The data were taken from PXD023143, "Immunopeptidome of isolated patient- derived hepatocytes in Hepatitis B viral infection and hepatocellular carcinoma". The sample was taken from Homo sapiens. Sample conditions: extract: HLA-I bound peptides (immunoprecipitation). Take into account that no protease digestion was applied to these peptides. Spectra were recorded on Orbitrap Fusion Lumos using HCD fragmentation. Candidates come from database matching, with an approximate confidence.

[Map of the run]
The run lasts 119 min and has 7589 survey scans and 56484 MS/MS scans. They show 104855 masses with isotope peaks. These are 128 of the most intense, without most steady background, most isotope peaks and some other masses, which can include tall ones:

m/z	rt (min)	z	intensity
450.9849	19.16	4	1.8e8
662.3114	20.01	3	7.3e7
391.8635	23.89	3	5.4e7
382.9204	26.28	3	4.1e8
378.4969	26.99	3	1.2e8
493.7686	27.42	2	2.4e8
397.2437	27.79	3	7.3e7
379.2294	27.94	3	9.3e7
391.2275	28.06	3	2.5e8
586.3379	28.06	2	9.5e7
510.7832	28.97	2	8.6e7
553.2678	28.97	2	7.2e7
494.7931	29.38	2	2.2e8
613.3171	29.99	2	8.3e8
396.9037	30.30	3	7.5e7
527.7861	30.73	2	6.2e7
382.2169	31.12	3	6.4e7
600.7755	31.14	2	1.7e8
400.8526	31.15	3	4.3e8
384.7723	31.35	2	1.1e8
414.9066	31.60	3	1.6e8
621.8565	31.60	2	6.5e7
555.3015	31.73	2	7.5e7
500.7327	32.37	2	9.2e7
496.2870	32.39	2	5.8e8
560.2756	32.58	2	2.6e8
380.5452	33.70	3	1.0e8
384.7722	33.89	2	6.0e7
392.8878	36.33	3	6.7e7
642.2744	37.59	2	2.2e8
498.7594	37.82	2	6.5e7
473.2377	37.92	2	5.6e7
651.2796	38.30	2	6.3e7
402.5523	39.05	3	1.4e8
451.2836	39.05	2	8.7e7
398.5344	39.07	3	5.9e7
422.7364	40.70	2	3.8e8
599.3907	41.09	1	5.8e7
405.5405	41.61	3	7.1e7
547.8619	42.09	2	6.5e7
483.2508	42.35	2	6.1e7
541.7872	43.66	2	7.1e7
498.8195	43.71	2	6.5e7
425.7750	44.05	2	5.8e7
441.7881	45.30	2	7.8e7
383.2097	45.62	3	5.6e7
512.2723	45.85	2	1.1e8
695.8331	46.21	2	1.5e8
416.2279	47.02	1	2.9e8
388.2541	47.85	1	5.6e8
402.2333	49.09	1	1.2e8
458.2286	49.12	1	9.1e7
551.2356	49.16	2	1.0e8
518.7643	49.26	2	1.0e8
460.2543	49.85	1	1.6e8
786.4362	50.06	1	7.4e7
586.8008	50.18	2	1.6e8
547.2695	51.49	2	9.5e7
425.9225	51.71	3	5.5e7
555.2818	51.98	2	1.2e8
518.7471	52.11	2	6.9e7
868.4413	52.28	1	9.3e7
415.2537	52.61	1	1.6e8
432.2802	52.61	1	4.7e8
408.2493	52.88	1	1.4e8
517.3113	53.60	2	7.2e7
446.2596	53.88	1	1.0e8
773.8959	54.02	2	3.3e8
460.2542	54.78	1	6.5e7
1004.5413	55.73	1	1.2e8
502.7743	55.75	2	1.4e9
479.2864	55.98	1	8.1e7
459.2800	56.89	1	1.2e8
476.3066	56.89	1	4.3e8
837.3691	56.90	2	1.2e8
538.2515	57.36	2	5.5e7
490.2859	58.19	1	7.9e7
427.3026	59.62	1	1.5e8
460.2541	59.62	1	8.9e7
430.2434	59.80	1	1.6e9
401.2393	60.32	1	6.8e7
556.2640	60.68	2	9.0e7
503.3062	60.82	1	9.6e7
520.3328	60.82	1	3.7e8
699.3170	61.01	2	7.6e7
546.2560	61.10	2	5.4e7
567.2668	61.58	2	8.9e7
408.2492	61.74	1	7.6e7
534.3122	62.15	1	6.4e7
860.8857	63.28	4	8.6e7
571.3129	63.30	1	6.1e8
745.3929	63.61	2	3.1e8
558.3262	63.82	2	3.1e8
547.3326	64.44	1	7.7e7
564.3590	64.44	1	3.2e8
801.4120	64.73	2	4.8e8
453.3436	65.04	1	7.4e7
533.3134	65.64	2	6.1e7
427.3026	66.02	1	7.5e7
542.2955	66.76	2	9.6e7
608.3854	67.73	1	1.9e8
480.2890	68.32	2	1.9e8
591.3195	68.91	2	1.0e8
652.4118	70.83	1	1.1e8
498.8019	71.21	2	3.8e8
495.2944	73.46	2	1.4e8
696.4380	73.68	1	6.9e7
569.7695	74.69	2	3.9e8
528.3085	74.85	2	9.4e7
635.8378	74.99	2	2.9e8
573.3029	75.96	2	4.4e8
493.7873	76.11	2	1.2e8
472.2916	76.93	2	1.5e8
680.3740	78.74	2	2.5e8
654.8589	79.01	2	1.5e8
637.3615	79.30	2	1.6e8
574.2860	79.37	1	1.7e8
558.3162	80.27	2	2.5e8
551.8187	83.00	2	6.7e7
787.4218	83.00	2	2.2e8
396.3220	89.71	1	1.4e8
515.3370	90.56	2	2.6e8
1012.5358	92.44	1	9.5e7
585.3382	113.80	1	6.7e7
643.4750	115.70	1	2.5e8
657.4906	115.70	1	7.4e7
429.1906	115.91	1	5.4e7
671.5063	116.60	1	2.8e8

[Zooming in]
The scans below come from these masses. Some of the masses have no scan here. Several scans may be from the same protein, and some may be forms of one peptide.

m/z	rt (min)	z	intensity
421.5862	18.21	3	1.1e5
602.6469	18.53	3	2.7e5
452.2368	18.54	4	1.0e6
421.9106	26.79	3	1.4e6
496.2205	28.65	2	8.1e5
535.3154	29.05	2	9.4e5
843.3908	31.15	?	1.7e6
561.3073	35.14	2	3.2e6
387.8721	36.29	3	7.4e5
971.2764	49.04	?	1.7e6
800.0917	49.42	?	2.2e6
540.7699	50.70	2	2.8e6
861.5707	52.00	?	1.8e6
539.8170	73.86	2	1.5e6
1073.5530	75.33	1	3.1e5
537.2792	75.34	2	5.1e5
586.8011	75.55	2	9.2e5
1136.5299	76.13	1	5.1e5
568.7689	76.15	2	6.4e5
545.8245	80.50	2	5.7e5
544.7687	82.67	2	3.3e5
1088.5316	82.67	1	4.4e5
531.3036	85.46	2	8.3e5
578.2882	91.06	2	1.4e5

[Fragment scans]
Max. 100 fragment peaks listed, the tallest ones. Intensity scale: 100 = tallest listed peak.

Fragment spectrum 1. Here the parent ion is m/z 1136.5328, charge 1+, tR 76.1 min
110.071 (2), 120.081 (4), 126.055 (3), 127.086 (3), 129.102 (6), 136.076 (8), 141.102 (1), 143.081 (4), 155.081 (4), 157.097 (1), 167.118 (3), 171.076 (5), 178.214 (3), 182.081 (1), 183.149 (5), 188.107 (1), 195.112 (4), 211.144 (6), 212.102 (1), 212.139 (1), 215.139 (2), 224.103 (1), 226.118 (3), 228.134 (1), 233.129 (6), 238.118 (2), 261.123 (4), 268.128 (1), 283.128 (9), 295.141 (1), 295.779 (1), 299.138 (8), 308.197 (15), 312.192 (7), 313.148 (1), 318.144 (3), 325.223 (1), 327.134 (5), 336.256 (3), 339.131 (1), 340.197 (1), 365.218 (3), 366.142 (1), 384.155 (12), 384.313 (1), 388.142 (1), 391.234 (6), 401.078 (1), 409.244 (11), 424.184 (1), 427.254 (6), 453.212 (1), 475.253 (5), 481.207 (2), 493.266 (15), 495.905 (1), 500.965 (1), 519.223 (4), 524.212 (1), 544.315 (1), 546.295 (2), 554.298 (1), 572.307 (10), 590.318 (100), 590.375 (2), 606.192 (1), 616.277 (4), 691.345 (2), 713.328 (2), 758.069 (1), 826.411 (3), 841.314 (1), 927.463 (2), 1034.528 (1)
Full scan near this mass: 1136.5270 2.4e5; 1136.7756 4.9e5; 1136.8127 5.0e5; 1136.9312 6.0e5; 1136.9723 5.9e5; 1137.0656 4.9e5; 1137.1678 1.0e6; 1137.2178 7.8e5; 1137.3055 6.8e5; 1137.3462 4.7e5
Best hit: YYGYPPLTY
Probability correct: 90%
Source protein: Solute carrier family 66 member 3 (SLC66A3, Q8N755)
Fragment ions:
Imm-Y	136.076
PP-CO internal	167.118
y1	182.081
PL-CO internal	183.149
PP internal	195.112
PL internal	211.144
LT internal	215.139
YP-CO internal	233.129
YP internal	261.123
y2	283.128
a2	299.138
PPL internal	308.197
PLT internal	312.192
GYP internal	318.144
b2	327.134
b3	384.155
PPLT internal	409.244
y4-H2O	475.253
YGYP internal	481.207
y4	493.266
y5-H2O	572.307
y5	590.318

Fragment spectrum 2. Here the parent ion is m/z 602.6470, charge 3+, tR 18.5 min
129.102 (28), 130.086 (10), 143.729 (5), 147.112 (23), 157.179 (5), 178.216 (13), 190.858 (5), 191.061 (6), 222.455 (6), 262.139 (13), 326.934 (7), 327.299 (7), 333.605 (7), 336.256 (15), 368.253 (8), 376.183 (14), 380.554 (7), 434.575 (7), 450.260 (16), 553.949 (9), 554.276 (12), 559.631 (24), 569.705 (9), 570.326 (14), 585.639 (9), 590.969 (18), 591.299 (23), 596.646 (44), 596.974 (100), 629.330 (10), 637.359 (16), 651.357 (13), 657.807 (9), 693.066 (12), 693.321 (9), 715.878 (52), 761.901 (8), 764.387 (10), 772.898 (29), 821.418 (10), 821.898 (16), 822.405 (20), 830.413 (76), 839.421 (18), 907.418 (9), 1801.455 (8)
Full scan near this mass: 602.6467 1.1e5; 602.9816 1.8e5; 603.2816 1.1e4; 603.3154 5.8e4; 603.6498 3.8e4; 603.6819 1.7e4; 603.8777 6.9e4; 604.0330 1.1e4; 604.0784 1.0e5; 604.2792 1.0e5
Best hit: ERSKRKNPAAYENDK
Probability correct: 90%
Source protein: Cytochrome b-c1 complex subunit 8 (UQCRQ, O14949)
Fragment ions:
y1-H2O	129.102
y1-NH3	130.086
y1	147.112
y2	262.139
y3	376.183
b7^2	450.260
y14^3	559.631
precursor-H2O^3	596.646
precursor-NH3^3	596.974
b11^2	651.357
b12^2	715.878
b13-NH3^2	764.387
b13^2	772.898
b14-NH3^2	821.898
b14-NH3^2 M+1	822.405
b14^2	830.413
y8	907.418

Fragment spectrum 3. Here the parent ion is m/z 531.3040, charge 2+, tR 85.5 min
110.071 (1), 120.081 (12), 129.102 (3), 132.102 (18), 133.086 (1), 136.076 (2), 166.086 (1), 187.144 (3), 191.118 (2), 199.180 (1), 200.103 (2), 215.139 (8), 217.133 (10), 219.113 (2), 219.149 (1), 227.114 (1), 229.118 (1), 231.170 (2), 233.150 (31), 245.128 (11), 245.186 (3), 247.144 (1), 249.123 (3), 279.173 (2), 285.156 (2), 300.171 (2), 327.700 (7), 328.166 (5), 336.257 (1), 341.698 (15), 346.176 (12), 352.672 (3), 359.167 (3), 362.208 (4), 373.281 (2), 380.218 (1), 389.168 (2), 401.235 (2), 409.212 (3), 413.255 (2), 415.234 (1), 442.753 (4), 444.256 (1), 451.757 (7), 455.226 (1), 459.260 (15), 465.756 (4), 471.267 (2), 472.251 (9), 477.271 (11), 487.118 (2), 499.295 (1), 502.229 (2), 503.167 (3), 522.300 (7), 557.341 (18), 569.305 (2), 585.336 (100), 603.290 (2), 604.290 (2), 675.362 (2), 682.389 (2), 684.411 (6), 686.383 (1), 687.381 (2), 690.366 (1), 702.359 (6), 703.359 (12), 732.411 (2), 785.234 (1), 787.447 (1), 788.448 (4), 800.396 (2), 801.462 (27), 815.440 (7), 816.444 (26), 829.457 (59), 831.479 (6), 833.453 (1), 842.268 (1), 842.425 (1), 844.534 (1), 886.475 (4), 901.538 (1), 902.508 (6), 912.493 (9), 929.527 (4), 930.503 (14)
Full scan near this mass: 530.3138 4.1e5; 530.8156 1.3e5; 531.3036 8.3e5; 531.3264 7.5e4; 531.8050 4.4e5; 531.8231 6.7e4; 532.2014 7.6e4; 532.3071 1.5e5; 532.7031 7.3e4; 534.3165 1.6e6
Best hit: SRDLLPFTL
Probability correct: 99%
Source protein: Ras and Rab interactor 3 (RIN3, Q8TB24)
Fragment ions:
Imm-F	120.081
y1	132.102
y2-H2O	215.139
PF-CO internal	217.133
b2-NH3	227.114
DL internal	229.118
y2	233.150
PF internal	245.128
FT internal	249.123
PFT-H2O internal	328.166
b6^2	341.698
PFT internal	346.176
b3	359.167
y3-H2O	362.208
y3	380.218
b7^2	415.234
a4	444.256
b4-NH3	455.226
y4-H2O	459.260
b8^2	465.756
b4	472.251
y4	477.271
precursor-H2O^2	522.300
a5	557.341
b5	585.336
b6	682.389
a7	801.462
b7	829.457
a8	902.508
b8-H2O	912.493
b8	930.503

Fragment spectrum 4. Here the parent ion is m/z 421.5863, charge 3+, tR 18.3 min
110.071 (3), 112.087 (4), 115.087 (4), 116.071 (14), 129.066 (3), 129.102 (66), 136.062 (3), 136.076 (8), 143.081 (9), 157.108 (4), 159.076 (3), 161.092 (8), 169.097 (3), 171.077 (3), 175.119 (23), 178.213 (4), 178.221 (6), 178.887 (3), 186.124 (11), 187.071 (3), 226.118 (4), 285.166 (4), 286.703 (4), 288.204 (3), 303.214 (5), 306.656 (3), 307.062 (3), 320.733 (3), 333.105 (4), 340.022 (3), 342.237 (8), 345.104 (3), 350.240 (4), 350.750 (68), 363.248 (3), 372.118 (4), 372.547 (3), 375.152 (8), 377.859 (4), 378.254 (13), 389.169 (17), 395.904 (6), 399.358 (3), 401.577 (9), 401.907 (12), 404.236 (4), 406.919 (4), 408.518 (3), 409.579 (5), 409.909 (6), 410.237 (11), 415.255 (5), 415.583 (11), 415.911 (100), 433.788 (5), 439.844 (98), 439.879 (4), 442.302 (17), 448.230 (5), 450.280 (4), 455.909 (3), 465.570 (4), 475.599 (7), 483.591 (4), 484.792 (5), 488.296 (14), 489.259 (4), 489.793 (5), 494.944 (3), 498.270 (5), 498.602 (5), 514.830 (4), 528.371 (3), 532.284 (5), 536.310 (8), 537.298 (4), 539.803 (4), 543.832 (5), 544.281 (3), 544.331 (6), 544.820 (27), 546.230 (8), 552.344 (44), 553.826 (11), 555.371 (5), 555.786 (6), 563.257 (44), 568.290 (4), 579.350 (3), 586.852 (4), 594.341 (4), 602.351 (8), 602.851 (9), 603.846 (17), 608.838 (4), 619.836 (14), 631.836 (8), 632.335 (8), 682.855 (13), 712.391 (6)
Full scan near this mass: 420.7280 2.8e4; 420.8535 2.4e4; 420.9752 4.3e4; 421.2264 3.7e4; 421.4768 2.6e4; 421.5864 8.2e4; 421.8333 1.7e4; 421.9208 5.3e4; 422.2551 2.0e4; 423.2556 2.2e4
Best hit: RQYDKLRKR
Probability correct: 99%
Source protein: Tubulin gamma-1 chain (TUBG1, P23258)
Fragment ions:
Imm-R-NH3	112.087
Imm-Y	136.076
y1-H2O	157.108
y1	175.119
b2	285.166
y4^2	286.703
y2	303.214
y5-NH3^2	342.237
y5^2	350.750
precursor-H2O^3	415.583
precursor-NH3^3	415.911
b3	448.230
y7^2	489.793
b8-NH3^2	536.310
b8^2	544.820
b4-NH3	546.230
y8^2	553.826
y4-NH3	555.371
b4	563.257

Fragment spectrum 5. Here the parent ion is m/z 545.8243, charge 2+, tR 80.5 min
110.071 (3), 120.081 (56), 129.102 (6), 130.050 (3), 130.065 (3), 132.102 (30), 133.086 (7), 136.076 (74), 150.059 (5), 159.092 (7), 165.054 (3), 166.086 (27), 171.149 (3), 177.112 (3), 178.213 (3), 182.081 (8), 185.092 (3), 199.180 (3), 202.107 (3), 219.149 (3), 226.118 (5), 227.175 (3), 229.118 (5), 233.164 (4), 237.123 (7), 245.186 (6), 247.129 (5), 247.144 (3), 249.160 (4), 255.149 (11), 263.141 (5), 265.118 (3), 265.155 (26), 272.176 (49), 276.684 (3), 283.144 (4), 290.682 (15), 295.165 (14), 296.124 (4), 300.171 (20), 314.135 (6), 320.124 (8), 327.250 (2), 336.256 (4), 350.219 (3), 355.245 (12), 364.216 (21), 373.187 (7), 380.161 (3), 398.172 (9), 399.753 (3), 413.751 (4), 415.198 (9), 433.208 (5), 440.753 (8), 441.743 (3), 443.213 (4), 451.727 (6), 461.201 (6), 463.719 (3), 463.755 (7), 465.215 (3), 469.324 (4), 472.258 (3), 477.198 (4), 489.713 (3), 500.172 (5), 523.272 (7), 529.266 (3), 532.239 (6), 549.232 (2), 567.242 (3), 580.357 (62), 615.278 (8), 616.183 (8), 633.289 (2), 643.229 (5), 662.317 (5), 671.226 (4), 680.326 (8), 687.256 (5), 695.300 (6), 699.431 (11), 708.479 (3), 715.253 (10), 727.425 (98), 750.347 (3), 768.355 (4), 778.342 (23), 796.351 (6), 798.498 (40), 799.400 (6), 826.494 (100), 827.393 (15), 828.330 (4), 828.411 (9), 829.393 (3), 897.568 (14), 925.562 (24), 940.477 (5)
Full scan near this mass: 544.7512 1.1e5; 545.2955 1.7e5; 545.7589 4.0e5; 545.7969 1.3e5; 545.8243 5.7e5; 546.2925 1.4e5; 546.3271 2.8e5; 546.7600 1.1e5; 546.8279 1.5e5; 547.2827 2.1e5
Best hit: RVVPQFVVF
Probability correct: 95%
Source protein: Cytochrome b-c1 complex subunit 8 (UQCRQ, O14949)
Fragment ions:
Imm-F	120.081
y1	166.086
PQ internal	226.118
y2-H2O	247.144
y2	265.155
b5^2	290.682
a3	327.250
b3	355.245
PQF internal	373.187
b7^2	413.751
VPQF internal	472.258
b5	580.357
a6	699.431
b6	727.425
a7	798.498
b7	826.494
a8	897.568
b8	925.562

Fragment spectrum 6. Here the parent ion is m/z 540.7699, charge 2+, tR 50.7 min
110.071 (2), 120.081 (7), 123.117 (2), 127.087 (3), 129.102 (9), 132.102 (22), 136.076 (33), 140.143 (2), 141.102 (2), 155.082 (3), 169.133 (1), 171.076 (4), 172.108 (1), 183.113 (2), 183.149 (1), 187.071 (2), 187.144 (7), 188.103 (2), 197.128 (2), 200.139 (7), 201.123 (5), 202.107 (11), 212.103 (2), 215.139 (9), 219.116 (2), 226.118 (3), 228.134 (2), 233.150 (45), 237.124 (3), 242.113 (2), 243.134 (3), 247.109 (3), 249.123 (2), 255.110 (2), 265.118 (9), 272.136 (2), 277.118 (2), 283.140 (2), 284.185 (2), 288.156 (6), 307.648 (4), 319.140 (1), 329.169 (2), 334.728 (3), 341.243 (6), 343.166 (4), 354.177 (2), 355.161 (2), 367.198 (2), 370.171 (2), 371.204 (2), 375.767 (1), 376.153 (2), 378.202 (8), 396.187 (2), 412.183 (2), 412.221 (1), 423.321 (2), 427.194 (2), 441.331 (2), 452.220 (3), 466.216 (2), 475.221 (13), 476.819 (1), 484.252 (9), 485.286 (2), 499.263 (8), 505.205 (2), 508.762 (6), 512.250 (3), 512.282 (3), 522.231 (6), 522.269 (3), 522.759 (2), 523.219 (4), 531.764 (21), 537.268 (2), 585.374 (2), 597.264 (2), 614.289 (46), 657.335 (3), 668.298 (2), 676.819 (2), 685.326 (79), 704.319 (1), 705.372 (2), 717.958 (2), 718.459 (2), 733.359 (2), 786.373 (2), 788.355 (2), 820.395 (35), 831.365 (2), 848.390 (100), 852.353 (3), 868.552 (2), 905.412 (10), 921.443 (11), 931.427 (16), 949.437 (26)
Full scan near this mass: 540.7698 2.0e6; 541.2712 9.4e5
Best hit: DRVQDAYTL
Probability correct: 99%
Source protein: Histidine ammonia-lyase (HAL, P42357)
Fragment ions:
y1	132.102
Imm-Y	136.076
DA internal	187.071
VQ-CO internal	200.139
y2-H2O	215.139
VQ internal	228.134
y2	233.150
YT-CO internal	237.124
YT-H2O internal	247.109
b2-NH3	255.110
YT internal	265.118
b2	272.136
b5^2	307.648
b6^2	343.166
b3-NH3	354.177
b3	371.204
y3-H2O	378.202
b8-H2O^2	466.216
b8^2	475.221
b4	499.263
precursor-H2O^2	531.764
b5-NH3	597.264
b5	614.289
a6	657.335
b6-NH3	668.298
b6	685.326
a7	820.395
b7-NH3	831.365
b7	848.390
a8	921.443
b8-H2O	931.427
b8	949.437

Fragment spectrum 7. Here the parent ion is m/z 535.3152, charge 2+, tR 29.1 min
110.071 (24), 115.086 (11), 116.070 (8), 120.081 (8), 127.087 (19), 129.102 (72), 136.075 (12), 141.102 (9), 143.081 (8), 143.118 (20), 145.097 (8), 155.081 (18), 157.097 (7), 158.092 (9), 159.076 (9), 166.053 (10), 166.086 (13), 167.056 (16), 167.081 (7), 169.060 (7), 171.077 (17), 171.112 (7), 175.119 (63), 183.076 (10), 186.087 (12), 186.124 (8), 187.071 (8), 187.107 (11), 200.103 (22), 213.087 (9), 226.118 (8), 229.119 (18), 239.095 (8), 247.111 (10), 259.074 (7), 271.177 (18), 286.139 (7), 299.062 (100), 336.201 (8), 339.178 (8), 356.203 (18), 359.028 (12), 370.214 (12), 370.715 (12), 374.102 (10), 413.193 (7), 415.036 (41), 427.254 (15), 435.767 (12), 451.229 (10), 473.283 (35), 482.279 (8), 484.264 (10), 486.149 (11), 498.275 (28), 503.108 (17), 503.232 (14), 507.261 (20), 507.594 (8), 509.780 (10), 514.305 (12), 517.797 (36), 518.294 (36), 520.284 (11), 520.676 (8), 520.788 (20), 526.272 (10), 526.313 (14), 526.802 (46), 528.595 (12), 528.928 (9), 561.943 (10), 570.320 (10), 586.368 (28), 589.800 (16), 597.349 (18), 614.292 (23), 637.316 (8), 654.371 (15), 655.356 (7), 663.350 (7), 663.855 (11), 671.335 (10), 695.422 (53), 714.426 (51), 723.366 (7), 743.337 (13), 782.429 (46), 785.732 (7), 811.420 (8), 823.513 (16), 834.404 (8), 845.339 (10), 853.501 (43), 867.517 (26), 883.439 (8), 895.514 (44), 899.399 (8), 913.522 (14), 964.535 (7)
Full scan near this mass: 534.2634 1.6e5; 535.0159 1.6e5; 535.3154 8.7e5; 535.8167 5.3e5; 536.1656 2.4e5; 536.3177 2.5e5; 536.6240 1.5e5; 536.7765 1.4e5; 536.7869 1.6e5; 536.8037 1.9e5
Best hit: AQRQLGQLR
Probability correct: 99%
Source protein: Zinc finger CCCH-type with G patch domain-containing protein (ZGPAT, Q8N5A5)
Fragment ions:
y1-NH3	158.092
y1	175.119
b2-NH3	183.076
b2	200.103
y2-NH3	271.177
b3-NH3	339.178
b3	356.203
y7-NH3^2	427.254
y7^2	435.767
y4	473.283
b4	484.264
precursor-H2O^2	526.313
precursor-NH3^2	526.802
y5	586.368
b5	597.349
b6	654.371
y6	714.426
b7	782.429
y7-NH3	853.501
a8	867.517
b8	895.514

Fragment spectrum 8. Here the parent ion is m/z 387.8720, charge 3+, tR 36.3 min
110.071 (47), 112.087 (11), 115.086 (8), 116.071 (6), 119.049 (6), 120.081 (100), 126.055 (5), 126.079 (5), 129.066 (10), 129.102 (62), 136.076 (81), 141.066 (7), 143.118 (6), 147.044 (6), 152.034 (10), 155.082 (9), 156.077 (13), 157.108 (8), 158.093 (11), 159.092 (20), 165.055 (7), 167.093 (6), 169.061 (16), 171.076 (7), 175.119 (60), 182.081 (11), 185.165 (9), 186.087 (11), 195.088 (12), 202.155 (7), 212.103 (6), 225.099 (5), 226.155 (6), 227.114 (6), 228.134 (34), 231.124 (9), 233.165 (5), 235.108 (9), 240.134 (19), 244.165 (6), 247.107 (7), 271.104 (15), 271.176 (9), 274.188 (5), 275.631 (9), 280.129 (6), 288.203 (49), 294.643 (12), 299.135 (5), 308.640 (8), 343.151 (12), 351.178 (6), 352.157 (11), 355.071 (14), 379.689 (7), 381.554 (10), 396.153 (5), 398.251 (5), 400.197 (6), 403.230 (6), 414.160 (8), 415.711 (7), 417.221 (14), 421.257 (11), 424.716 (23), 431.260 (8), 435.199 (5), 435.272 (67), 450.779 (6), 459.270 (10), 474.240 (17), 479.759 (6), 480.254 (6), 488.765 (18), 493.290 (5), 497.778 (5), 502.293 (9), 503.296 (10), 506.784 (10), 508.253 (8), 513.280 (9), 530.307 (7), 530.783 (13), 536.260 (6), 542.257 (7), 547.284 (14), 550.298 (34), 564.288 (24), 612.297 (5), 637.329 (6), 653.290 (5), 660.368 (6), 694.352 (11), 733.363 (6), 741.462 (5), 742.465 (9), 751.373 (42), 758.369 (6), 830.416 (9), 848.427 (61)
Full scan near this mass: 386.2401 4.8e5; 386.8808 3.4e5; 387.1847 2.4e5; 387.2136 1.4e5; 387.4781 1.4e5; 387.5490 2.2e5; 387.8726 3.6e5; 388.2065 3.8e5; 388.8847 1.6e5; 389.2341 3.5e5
Best hit: GQKPGGSDFLR
Probability correct: 99%
Source protein: cAMP-regulated phosphoprotein 19 (ARPP19, P56211)
Fragment ions:
Imm-R-NH3	112.087
Imm-F	120.081
y1-H2O	157.108
a2	158.093
b2-NH3	169.061
y1	175.119
b2	186.087
PGG internal	212.103
y2-NH3	271.176
y2	288.203
PGGS internal	299.135
PGGSD internal	414.160
y8-H2O^2	415.711
y8^2	424.716
y3	435.272
y9-H2O^2	479.759
y9-NH3^2	480.254
y9^2	488.765
b6-NH3	508.253
y4	550.298
y5	637.329
y6	694.352
y7-H2O	733.363
y7	751.373
y8-H2O	830.416
y8	848.427

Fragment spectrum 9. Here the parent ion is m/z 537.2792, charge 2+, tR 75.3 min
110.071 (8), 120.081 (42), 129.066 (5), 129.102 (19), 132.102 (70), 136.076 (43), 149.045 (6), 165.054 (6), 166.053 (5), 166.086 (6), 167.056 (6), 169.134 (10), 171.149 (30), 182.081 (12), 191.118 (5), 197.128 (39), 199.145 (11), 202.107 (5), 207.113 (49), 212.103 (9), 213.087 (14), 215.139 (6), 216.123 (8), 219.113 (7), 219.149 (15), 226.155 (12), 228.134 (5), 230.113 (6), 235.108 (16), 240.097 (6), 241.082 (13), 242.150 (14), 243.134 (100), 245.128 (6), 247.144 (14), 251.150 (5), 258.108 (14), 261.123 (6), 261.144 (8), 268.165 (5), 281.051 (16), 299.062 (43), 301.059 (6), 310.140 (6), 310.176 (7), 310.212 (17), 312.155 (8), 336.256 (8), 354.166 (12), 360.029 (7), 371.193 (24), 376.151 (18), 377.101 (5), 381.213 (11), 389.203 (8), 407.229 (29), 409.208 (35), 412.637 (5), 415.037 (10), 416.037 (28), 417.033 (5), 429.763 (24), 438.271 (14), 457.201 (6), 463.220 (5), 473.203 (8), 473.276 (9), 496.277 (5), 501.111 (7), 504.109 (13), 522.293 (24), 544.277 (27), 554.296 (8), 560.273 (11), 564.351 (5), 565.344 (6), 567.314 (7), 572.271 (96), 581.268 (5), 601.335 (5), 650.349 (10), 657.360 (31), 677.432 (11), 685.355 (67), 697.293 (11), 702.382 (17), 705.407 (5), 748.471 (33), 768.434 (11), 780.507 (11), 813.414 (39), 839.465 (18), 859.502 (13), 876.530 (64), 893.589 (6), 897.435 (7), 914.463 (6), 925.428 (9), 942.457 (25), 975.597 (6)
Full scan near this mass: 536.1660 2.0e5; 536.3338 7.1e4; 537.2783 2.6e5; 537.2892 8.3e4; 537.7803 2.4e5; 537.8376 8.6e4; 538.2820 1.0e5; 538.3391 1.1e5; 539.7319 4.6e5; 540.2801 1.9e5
Best hit: YPDPVIQEL
Probability correct: 99%
Source protein: Transport and Golgi organization protein 6 homolog (TANGO6, Q9C0B7)
Fragment ions:
y1	132.102
Imm-Y	136.076
y2-H2O	243.134
b2	261.123
y2	261.144
PDP internal	310.140
PVI internal	310.212
DPV internal	312.155
y3-H2O	371.193
b3	376.151
y3	389.203
PDPV internal	409.208
PVIQ internal	438.271
b4	473.203
PDPVI internal	522.293
a5	544.277
PVIQE internal	567.314
b5	572.271
PDPVIQ internal	650.349
a6	657.360
b6	685.355
b7	813.414
a8	914.463
b8-NH3	925.428
b8	942.457
Further peaks fit a co-eluting peptide: SFATLFPKY [z=2] - y1 182.081, b2 235.108, y2 310.176, y3 407.229, y4 554.296, y6 768.434, y7 839.465

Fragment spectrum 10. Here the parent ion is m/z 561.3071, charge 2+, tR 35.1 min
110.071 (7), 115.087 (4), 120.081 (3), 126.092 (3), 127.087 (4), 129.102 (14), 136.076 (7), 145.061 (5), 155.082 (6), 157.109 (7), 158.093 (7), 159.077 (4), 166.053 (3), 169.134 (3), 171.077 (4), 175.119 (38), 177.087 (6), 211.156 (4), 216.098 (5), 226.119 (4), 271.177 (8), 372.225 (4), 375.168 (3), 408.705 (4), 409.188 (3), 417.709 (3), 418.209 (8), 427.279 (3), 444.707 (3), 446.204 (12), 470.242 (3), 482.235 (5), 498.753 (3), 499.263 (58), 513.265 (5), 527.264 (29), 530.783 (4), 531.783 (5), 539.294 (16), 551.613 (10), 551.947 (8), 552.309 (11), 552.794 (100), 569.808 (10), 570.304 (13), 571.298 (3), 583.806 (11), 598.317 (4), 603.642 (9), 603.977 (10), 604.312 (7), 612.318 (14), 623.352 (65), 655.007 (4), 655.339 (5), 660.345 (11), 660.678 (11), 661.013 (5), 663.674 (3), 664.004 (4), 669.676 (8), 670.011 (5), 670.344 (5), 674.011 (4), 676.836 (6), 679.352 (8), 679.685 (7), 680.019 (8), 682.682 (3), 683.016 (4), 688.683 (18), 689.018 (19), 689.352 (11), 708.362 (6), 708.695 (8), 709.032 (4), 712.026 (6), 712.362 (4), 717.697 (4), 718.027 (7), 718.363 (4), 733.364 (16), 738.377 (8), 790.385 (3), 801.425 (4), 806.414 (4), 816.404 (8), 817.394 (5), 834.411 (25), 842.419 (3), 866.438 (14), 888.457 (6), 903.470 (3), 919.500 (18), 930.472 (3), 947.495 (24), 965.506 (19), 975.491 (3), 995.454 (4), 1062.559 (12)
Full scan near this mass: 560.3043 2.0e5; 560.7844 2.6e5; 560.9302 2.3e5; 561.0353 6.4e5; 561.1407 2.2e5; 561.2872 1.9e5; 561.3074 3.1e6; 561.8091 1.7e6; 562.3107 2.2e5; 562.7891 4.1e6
Best hit: RVQDAYTLR
Probability correct: 99%
Source protein: Histidine ammonia-lyase (HAL, P42357)
Fragment ions:
Imm-Y	136.076
y1-H2O	157.109
y1-NH3	158.093
y1	175.119
y2-NH3	271.177
y3-NH3	372.225
b7-H2O^2	408.705
b7^2	417.709
b4-NH3	482.235
b4	499.263
y4	552.309
precursor-NH3^2	552.794
b5	570.304
y5	623.352
b6	733.364
y6	738.377
a7	806.414
b7-H2O	816.404
b7	834.411
y7	866.438
a8	919.500
b8-NH3	930.472
b8	947.495
y8	965.506

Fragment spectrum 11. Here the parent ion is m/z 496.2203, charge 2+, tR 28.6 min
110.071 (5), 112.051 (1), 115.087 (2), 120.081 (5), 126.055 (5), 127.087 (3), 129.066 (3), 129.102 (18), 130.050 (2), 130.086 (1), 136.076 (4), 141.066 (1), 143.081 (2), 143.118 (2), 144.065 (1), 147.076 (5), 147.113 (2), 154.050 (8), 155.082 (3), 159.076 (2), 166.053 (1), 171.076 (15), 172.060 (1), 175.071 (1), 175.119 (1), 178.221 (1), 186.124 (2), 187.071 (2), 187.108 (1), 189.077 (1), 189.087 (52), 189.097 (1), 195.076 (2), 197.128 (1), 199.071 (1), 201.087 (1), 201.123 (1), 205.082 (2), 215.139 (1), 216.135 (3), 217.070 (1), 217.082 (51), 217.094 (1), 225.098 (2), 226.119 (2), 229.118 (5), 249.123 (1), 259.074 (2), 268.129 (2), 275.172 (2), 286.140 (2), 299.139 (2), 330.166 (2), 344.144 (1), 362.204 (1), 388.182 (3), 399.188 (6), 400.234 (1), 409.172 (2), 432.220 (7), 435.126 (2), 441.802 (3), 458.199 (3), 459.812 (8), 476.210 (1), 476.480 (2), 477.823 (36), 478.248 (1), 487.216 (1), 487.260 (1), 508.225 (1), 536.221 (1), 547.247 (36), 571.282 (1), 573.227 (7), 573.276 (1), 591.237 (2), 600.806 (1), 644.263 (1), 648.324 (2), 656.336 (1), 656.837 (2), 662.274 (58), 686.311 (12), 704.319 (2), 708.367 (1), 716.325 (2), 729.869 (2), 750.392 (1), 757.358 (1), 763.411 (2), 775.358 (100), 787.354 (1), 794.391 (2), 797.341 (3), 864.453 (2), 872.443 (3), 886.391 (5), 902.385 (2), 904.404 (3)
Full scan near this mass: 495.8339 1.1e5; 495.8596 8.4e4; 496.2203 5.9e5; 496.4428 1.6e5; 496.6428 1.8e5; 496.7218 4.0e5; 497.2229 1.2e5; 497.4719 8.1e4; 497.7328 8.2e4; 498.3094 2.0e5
Best hit: SELDDRADA
Probability correct: 99%
Source protein: Vesicle-associated membrane protein 1 (VAMP1, P23763) (or a close relative)
Fragment ions:
y2-H2O	187.071
a2	189.087
b2-H2O	199.071
LD-CO internal	201.123
y2	205.082
b2	217.082
LD internal	229.118
b3	330.166
LDD internal	344.144
y7^2	388.182
y4	432.220
DDRA internal	458.199
precursor-H2O^2	487.216
y5	547.247
y6-H2O	644.263
y6	662.274
b6	716.325
y7	775.358
b7	787.354
y8-H2O	886.391
b8	902.385
y8	904.404

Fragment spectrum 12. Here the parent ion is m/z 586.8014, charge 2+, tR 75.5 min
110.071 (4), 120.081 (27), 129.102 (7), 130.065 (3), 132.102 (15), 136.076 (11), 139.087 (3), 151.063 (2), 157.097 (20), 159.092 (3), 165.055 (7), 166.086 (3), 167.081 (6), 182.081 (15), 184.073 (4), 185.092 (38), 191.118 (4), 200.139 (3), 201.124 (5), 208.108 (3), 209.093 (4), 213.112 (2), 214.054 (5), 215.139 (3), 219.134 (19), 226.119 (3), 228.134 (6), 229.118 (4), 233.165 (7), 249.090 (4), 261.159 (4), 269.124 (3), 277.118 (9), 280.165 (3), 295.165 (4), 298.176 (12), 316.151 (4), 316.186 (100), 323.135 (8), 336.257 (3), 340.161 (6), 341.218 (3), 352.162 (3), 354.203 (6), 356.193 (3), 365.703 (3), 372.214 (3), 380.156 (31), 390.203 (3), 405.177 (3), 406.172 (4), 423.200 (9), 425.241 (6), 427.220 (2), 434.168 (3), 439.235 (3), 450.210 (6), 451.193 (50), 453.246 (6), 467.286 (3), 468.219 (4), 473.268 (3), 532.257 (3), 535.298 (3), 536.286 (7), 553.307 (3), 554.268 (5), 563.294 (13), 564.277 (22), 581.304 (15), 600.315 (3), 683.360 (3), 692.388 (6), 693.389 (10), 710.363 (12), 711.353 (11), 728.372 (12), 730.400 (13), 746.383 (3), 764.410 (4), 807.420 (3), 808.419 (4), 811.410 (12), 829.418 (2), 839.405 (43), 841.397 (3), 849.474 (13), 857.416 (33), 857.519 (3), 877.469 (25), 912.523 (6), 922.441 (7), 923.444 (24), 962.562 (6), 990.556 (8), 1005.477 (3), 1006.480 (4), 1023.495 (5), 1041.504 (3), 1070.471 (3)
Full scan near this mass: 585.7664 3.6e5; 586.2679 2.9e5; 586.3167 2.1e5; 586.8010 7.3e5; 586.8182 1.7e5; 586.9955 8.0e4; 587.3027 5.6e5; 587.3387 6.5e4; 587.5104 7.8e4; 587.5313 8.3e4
Best hit: QPNGAIFEPSL
Probability correct: 99%
Source protein: Platelet glycoprotein 4 (CD36, P16671)
Fragment ions:
Imm-F	120.081
y1	132.102
PS-CO internal	157.097
PS-H2O internal	167.081
PS internal	185.092
y2-H2O	201.124
b2-H2O	208.108
b2-NH3	209.093
y2	219.134
b2	226.119
IF-CO internal	233.165
IF internal	261.159
PNG internal	269.124
FE internal	277.118
y3-H2O	298.176
y3	316.186
b3-NH3	323.135
b3	340.161
NGAI internal	356.193
b4-NH3	380.156
IFE internal	390.203
y4-H2O	427.220
b5-H2O	450.210
b5-NH3	451.193
PNGAI internal	453.246
b5	468.219
a6	553.307
b6-H2O	563.294
b6-NH3	564.277
b6	581.304
PNGAIF internal	600.315
b7-H2O	710.363
b7-NH3	711.353
b7	728.372
a8	829.418
b8-H2O	839.405
b8	857.416
b10-H2O	1023.495
b10	1041.504

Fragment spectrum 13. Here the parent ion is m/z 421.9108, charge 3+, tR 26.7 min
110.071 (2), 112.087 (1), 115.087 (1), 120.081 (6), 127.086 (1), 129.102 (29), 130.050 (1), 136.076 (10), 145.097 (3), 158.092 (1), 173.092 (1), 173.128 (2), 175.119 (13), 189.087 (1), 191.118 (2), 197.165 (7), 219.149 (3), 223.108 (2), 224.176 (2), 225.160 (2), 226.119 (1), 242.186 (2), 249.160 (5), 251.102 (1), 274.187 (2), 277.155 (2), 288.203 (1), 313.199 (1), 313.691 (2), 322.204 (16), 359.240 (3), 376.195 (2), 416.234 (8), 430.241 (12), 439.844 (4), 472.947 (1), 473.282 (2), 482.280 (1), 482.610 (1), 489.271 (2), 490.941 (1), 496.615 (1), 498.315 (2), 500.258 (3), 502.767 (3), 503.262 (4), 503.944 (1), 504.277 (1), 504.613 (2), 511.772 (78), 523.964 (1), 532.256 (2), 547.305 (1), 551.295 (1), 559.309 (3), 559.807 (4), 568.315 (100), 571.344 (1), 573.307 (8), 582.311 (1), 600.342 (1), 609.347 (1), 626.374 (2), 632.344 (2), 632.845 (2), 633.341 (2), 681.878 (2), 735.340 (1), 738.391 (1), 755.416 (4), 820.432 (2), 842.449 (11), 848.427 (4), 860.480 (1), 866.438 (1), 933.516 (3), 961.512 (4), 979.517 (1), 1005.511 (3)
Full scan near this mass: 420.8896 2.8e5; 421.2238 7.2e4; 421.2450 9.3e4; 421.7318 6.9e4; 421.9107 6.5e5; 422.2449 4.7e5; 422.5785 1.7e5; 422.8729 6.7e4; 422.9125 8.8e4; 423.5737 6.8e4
Best hit: KLYSEQRAIR
Probability correct: 99%
Source protein: Syntaxin-18 (STX18, Q9P2W9)
Fragment ions:
Imm-R-NH3	112.087
Imm-Y	136.076
y1-NH3	158.092
y1	175.119
YS-CO internal	223.108
b2-H2O	224.176
b2-NH3	225.160
b2	242.186
LY-CO internal	249.160
YS internal	251.102
LY internal	277.155
y2	288.203
y5-NH3^2	313.691
y5^2	322.204
y3	359.240
precursor-NH3^3	416.234
y7^2	430.241
y4-NH3	498.315
y8-H2O^2	502.767
y8-NH3^2	503.262
y8^2	511.772
y9-H2O^2	559.309
y9^2	568.315
y5-NH3	626.374
y6-NH3	755.416
y7-NH3	842.449
y8-NH3	1005.511

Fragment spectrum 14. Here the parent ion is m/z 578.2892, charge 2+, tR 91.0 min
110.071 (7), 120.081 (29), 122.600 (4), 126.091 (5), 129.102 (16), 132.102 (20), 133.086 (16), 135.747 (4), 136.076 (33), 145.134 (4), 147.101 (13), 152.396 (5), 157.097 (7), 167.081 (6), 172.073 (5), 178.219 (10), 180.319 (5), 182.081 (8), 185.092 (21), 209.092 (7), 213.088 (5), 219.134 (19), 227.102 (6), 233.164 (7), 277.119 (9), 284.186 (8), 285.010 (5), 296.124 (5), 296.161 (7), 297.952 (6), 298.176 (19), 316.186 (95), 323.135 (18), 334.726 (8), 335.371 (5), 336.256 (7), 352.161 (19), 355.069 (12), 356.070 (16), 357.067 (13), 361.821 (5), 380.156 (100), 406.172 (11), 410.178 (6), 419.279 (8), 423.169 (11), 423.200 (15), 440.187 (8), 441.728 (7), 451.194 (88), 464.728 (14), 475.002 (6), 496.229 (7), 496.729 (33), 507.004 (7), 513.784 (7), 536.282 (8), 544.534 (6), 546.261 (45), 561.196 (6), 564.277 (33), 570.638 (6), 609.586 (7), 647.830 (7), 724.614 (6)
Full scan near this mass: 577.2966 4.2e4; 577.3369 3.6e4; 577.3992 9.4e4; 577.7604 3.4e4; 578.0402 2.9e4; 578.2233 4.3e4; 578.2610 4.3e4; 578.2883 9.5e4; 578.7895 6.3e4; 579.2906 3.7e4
Relative to scan 12, this peptide measures about 17.02 Da lighter. The peaks in common include that scan's y1, y2 and y3. Shifted by that mass: scan 12's b2 to 209.092, b3 to 323.135, b5 to 451.194, b6 to 564.277.
Best hit: (-17.03)-QPNGAIFEPSL
Probability correct: 99%
Source protein: Platelet glycoprotein 4 (CD36, P16671)
Fragment ions:
Imm-F	120.081
y1	132.102
PS-CO internal	157.097
PS-H2O internal	167.081
NG internal	172.073
PS internal	185.092
b2	209.092
y2	219.134
EP internal	227.102
FE internal	277.119
y3-H2O	298.176
y3	316.186
b3	323.135
a4	352.161
b4	380.156
a5	423.200
b5	451.194
a6	536.282
b6-H2O	546.261
b6	564.277

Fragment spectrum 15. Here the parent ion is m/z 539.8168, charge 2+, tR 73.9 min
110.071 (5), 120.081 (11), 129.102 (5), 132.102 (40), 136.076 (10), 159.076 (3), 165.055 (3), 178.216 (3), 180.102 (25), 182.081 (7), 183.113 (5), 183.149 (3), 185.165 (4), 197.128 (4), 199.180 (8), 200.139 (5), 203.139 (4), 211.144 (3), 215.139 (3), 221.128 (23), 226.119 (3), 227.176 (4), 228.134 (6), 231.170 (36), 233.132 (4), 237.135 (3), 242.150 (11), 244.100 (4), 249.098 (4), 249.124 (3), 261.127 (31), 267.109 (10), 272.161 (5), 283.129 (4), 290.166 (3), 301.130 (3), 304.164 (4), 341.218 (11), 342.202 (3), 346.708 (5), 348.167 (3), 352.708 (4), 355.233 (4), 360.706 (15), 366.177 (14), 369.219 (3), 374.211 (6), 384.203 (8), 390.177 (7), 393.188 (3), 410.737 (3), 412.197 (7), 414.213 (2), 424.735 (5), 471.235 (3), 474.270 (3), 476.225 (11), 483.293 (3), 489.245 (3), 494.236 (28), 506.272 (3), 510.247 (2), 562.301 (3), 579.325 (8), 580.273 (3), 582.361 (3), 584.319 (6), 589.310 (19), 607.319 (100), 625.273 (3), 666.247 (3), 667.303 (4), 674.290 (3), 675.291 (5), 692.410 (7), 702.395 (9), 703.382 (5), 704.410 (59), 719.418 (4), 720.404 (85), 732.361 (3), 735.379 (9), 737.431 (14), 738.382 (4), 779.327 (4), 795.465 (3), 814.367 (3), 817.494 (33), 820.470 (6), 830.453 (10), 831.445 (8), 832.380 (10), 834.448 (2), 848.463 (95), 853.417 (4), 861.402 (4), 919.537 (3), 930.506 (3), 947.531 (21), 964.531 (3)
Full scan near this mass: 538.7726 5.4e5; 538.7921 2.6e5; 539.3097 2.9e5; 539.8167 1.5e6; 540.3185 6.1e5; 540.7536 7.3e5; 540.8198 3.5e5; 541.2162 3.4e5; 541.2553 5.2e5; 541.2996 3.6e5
Best hit: EHVQLLQVI
Probability correct: 99%
Source protein: Peroxisome proliferator-activated receptor gamma (PPARG, P37231)
Fragment ions:
Imm-H	110.071
y1	132.102
LL-CO internal	199.180
VQ-CO internal	200.139
LL internal	227.176
VQ internal	228.134
y2	231.170
HV internal	237.135
QL internal	242.150
b2-H2O	249.098
b2	267.109
b5^2	304.164
y3-H2O	341.218
y3-NH3	342.202
b3-H2O	348.167
QLL internal	355.233
b6^2	360.706
b3	366.177
b7^2	424.735
b8^2	474.270
b4-H2O	476.225
QLLQ internal	483.293
b4	494.236
a5	579.325
b5-H2O	589.310
b5	607.319
a6	692.410
b6-H2O	702.395
b6-NH3	703.382
b6	720.404
a7	820.470
b7-H2O	830.453
b7	848.463
a8	919.537
b8-NH3	930.506
b8	947.531

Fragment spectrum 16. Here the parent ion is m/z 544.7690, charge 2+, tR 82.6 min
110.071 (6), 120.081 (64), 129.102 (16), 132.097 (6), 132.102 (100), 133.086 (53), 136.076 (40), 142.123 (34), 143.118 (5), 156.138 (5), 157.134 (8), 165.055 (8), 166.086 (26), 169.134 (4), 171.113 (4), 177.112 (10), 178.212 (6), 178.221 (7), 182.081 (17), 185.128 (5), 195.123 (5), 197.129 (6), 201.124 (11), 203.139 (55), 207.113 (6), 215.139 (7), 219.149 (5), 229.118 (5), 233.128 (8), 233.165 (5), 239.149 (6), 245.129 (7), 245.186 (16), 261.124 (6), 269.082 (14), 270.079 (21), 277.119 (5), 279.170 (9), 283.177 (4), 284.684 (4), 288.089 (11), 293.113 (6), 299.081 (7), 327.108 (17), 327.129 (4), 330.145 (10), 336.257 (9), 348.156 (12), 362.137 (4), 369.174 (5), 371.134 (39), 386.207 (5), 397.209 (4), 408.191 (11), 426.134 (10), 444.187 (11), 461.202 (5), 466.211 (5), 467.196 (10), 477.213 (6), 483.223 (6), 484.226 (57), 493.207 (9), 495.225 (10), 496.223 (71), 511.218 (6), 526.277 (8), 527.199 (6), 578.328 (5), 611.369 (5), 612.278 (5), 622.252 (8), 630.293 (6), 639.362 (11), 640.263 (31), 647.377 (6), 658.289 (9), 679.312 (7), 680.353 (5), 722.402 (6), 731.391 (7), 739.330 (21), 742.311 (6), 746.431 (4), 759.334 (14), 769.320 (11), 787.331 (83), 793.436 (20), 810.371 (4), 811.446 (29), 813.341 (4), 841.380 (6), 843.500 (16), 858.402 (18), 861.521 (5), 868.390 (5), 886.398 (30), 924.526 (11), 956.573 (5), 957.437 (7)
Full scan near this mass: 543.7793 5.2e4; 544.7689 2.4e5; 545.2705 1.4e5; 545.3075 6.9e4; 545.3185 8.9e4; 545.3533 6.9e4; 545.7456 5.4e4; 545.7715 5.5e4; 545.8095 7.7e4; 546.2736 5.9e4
Best hit: FPYSYEVAL
Probability correct: 99%
Source protein: Fibronectin type III domain-containing protein 3B (FNDC3B, Q53EP0)
Fragment ions:
Imm-F	120.081
y1	132.102
Imm-Y	136.076
y2-H2O	185.128
y2	203.139
b2	245.129
PYS-H2O internal	330.145
PYS internal	348.156
b3	408.191
b4-H2O	477.213
b4	495.225
PYSY internal	511.218
a5	630.293
PYSYE internal	640.263
b5	658.289
PYSYEV internal	739.330
a6	759.334
b6-H2O	769.320
b6	787.331
a7	858.402
b7-H2O	868.390
b7	886.398
b8	957.437

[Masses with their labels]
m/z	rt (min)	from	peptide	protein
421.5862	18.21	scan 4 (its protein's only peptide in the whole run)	RQYDKLRKR	TUBG1 (rests on one peptide)
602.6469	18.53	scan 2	ERSKRKNPAAYENDK	UQCRQ
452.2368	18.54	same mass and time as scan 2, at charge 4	ERSKRKNPAAYENDK	UQCRQ
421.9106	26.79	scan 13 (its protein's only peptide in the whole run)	KLYSEQRAIR	STX18 (rests on one peptide)
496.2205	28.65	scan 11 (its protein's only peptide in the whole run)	SELDDRADA	VAMP1 (or a close relative) (rests on one peptide)
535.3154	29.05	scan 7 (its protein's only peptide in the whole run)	AQRQLGQLR	ZGPAT (rests on one peptide)
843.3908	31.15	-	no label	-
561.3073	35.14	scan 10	RVQDAYTLR	HAL
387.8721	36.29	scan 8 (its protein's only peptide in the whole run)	GQKPGGSDFLR	ARPP19 (rests on one peptide)
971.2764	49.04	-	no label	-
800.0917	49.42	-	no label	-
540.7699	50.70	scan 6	DRVQDAYTL	HAL
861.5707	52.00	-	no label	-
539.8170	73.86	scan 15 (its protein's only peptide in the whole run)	EHVQLLQVI	PPARG (rests on one peptide)
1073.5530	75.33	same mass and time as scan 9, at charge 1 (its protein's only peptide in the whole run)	YPDPVIQEL	TANGO6 (rests on one peptide)
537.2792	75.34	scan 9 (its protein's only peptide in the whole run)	YPDPVIQEL	TANGO6 (rests on one peptide)
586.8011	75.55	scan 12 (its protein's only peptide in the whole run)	QPNGAIFEPSL	CD36 (rests on one peptide)
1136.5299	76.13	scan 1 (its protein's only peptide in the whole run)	YYGYPPLTY	SLC66A3 (rests on one peptide)
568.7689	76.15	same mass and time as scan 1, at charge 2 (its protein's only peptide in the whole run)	YYGYPPLTY	SLC66A3 (rests on one peptide)
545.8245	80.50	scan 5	RVVPQFVVF	UQCRQ
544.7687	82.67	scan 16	FPYSYEVAL	FNDC3B
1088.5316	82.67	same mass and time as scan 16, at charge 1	FPYSYEVAL	FNDC3B
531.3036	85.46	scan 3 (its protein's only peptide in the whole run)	SRDLLPFTL	RIN3 (rests on one peptide)
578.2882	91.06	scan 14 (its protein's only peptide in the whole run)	(-17.03)-QPNGAIFEPSL	CD36 (rests on one peptide)

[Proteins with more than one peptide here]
- Scans 2 and 5: 2 peptides of Cytochrome b-c1 complex subunit 8 (UQCRQ, O14949). These scans cover residues 48-56 and 68-82 of its 82 residues.
- Scans 6 and 10: 2 peptides of Histidine ammonia-lyase (HAL, P42357). These scans cover residues 389-398 of its 657 residues.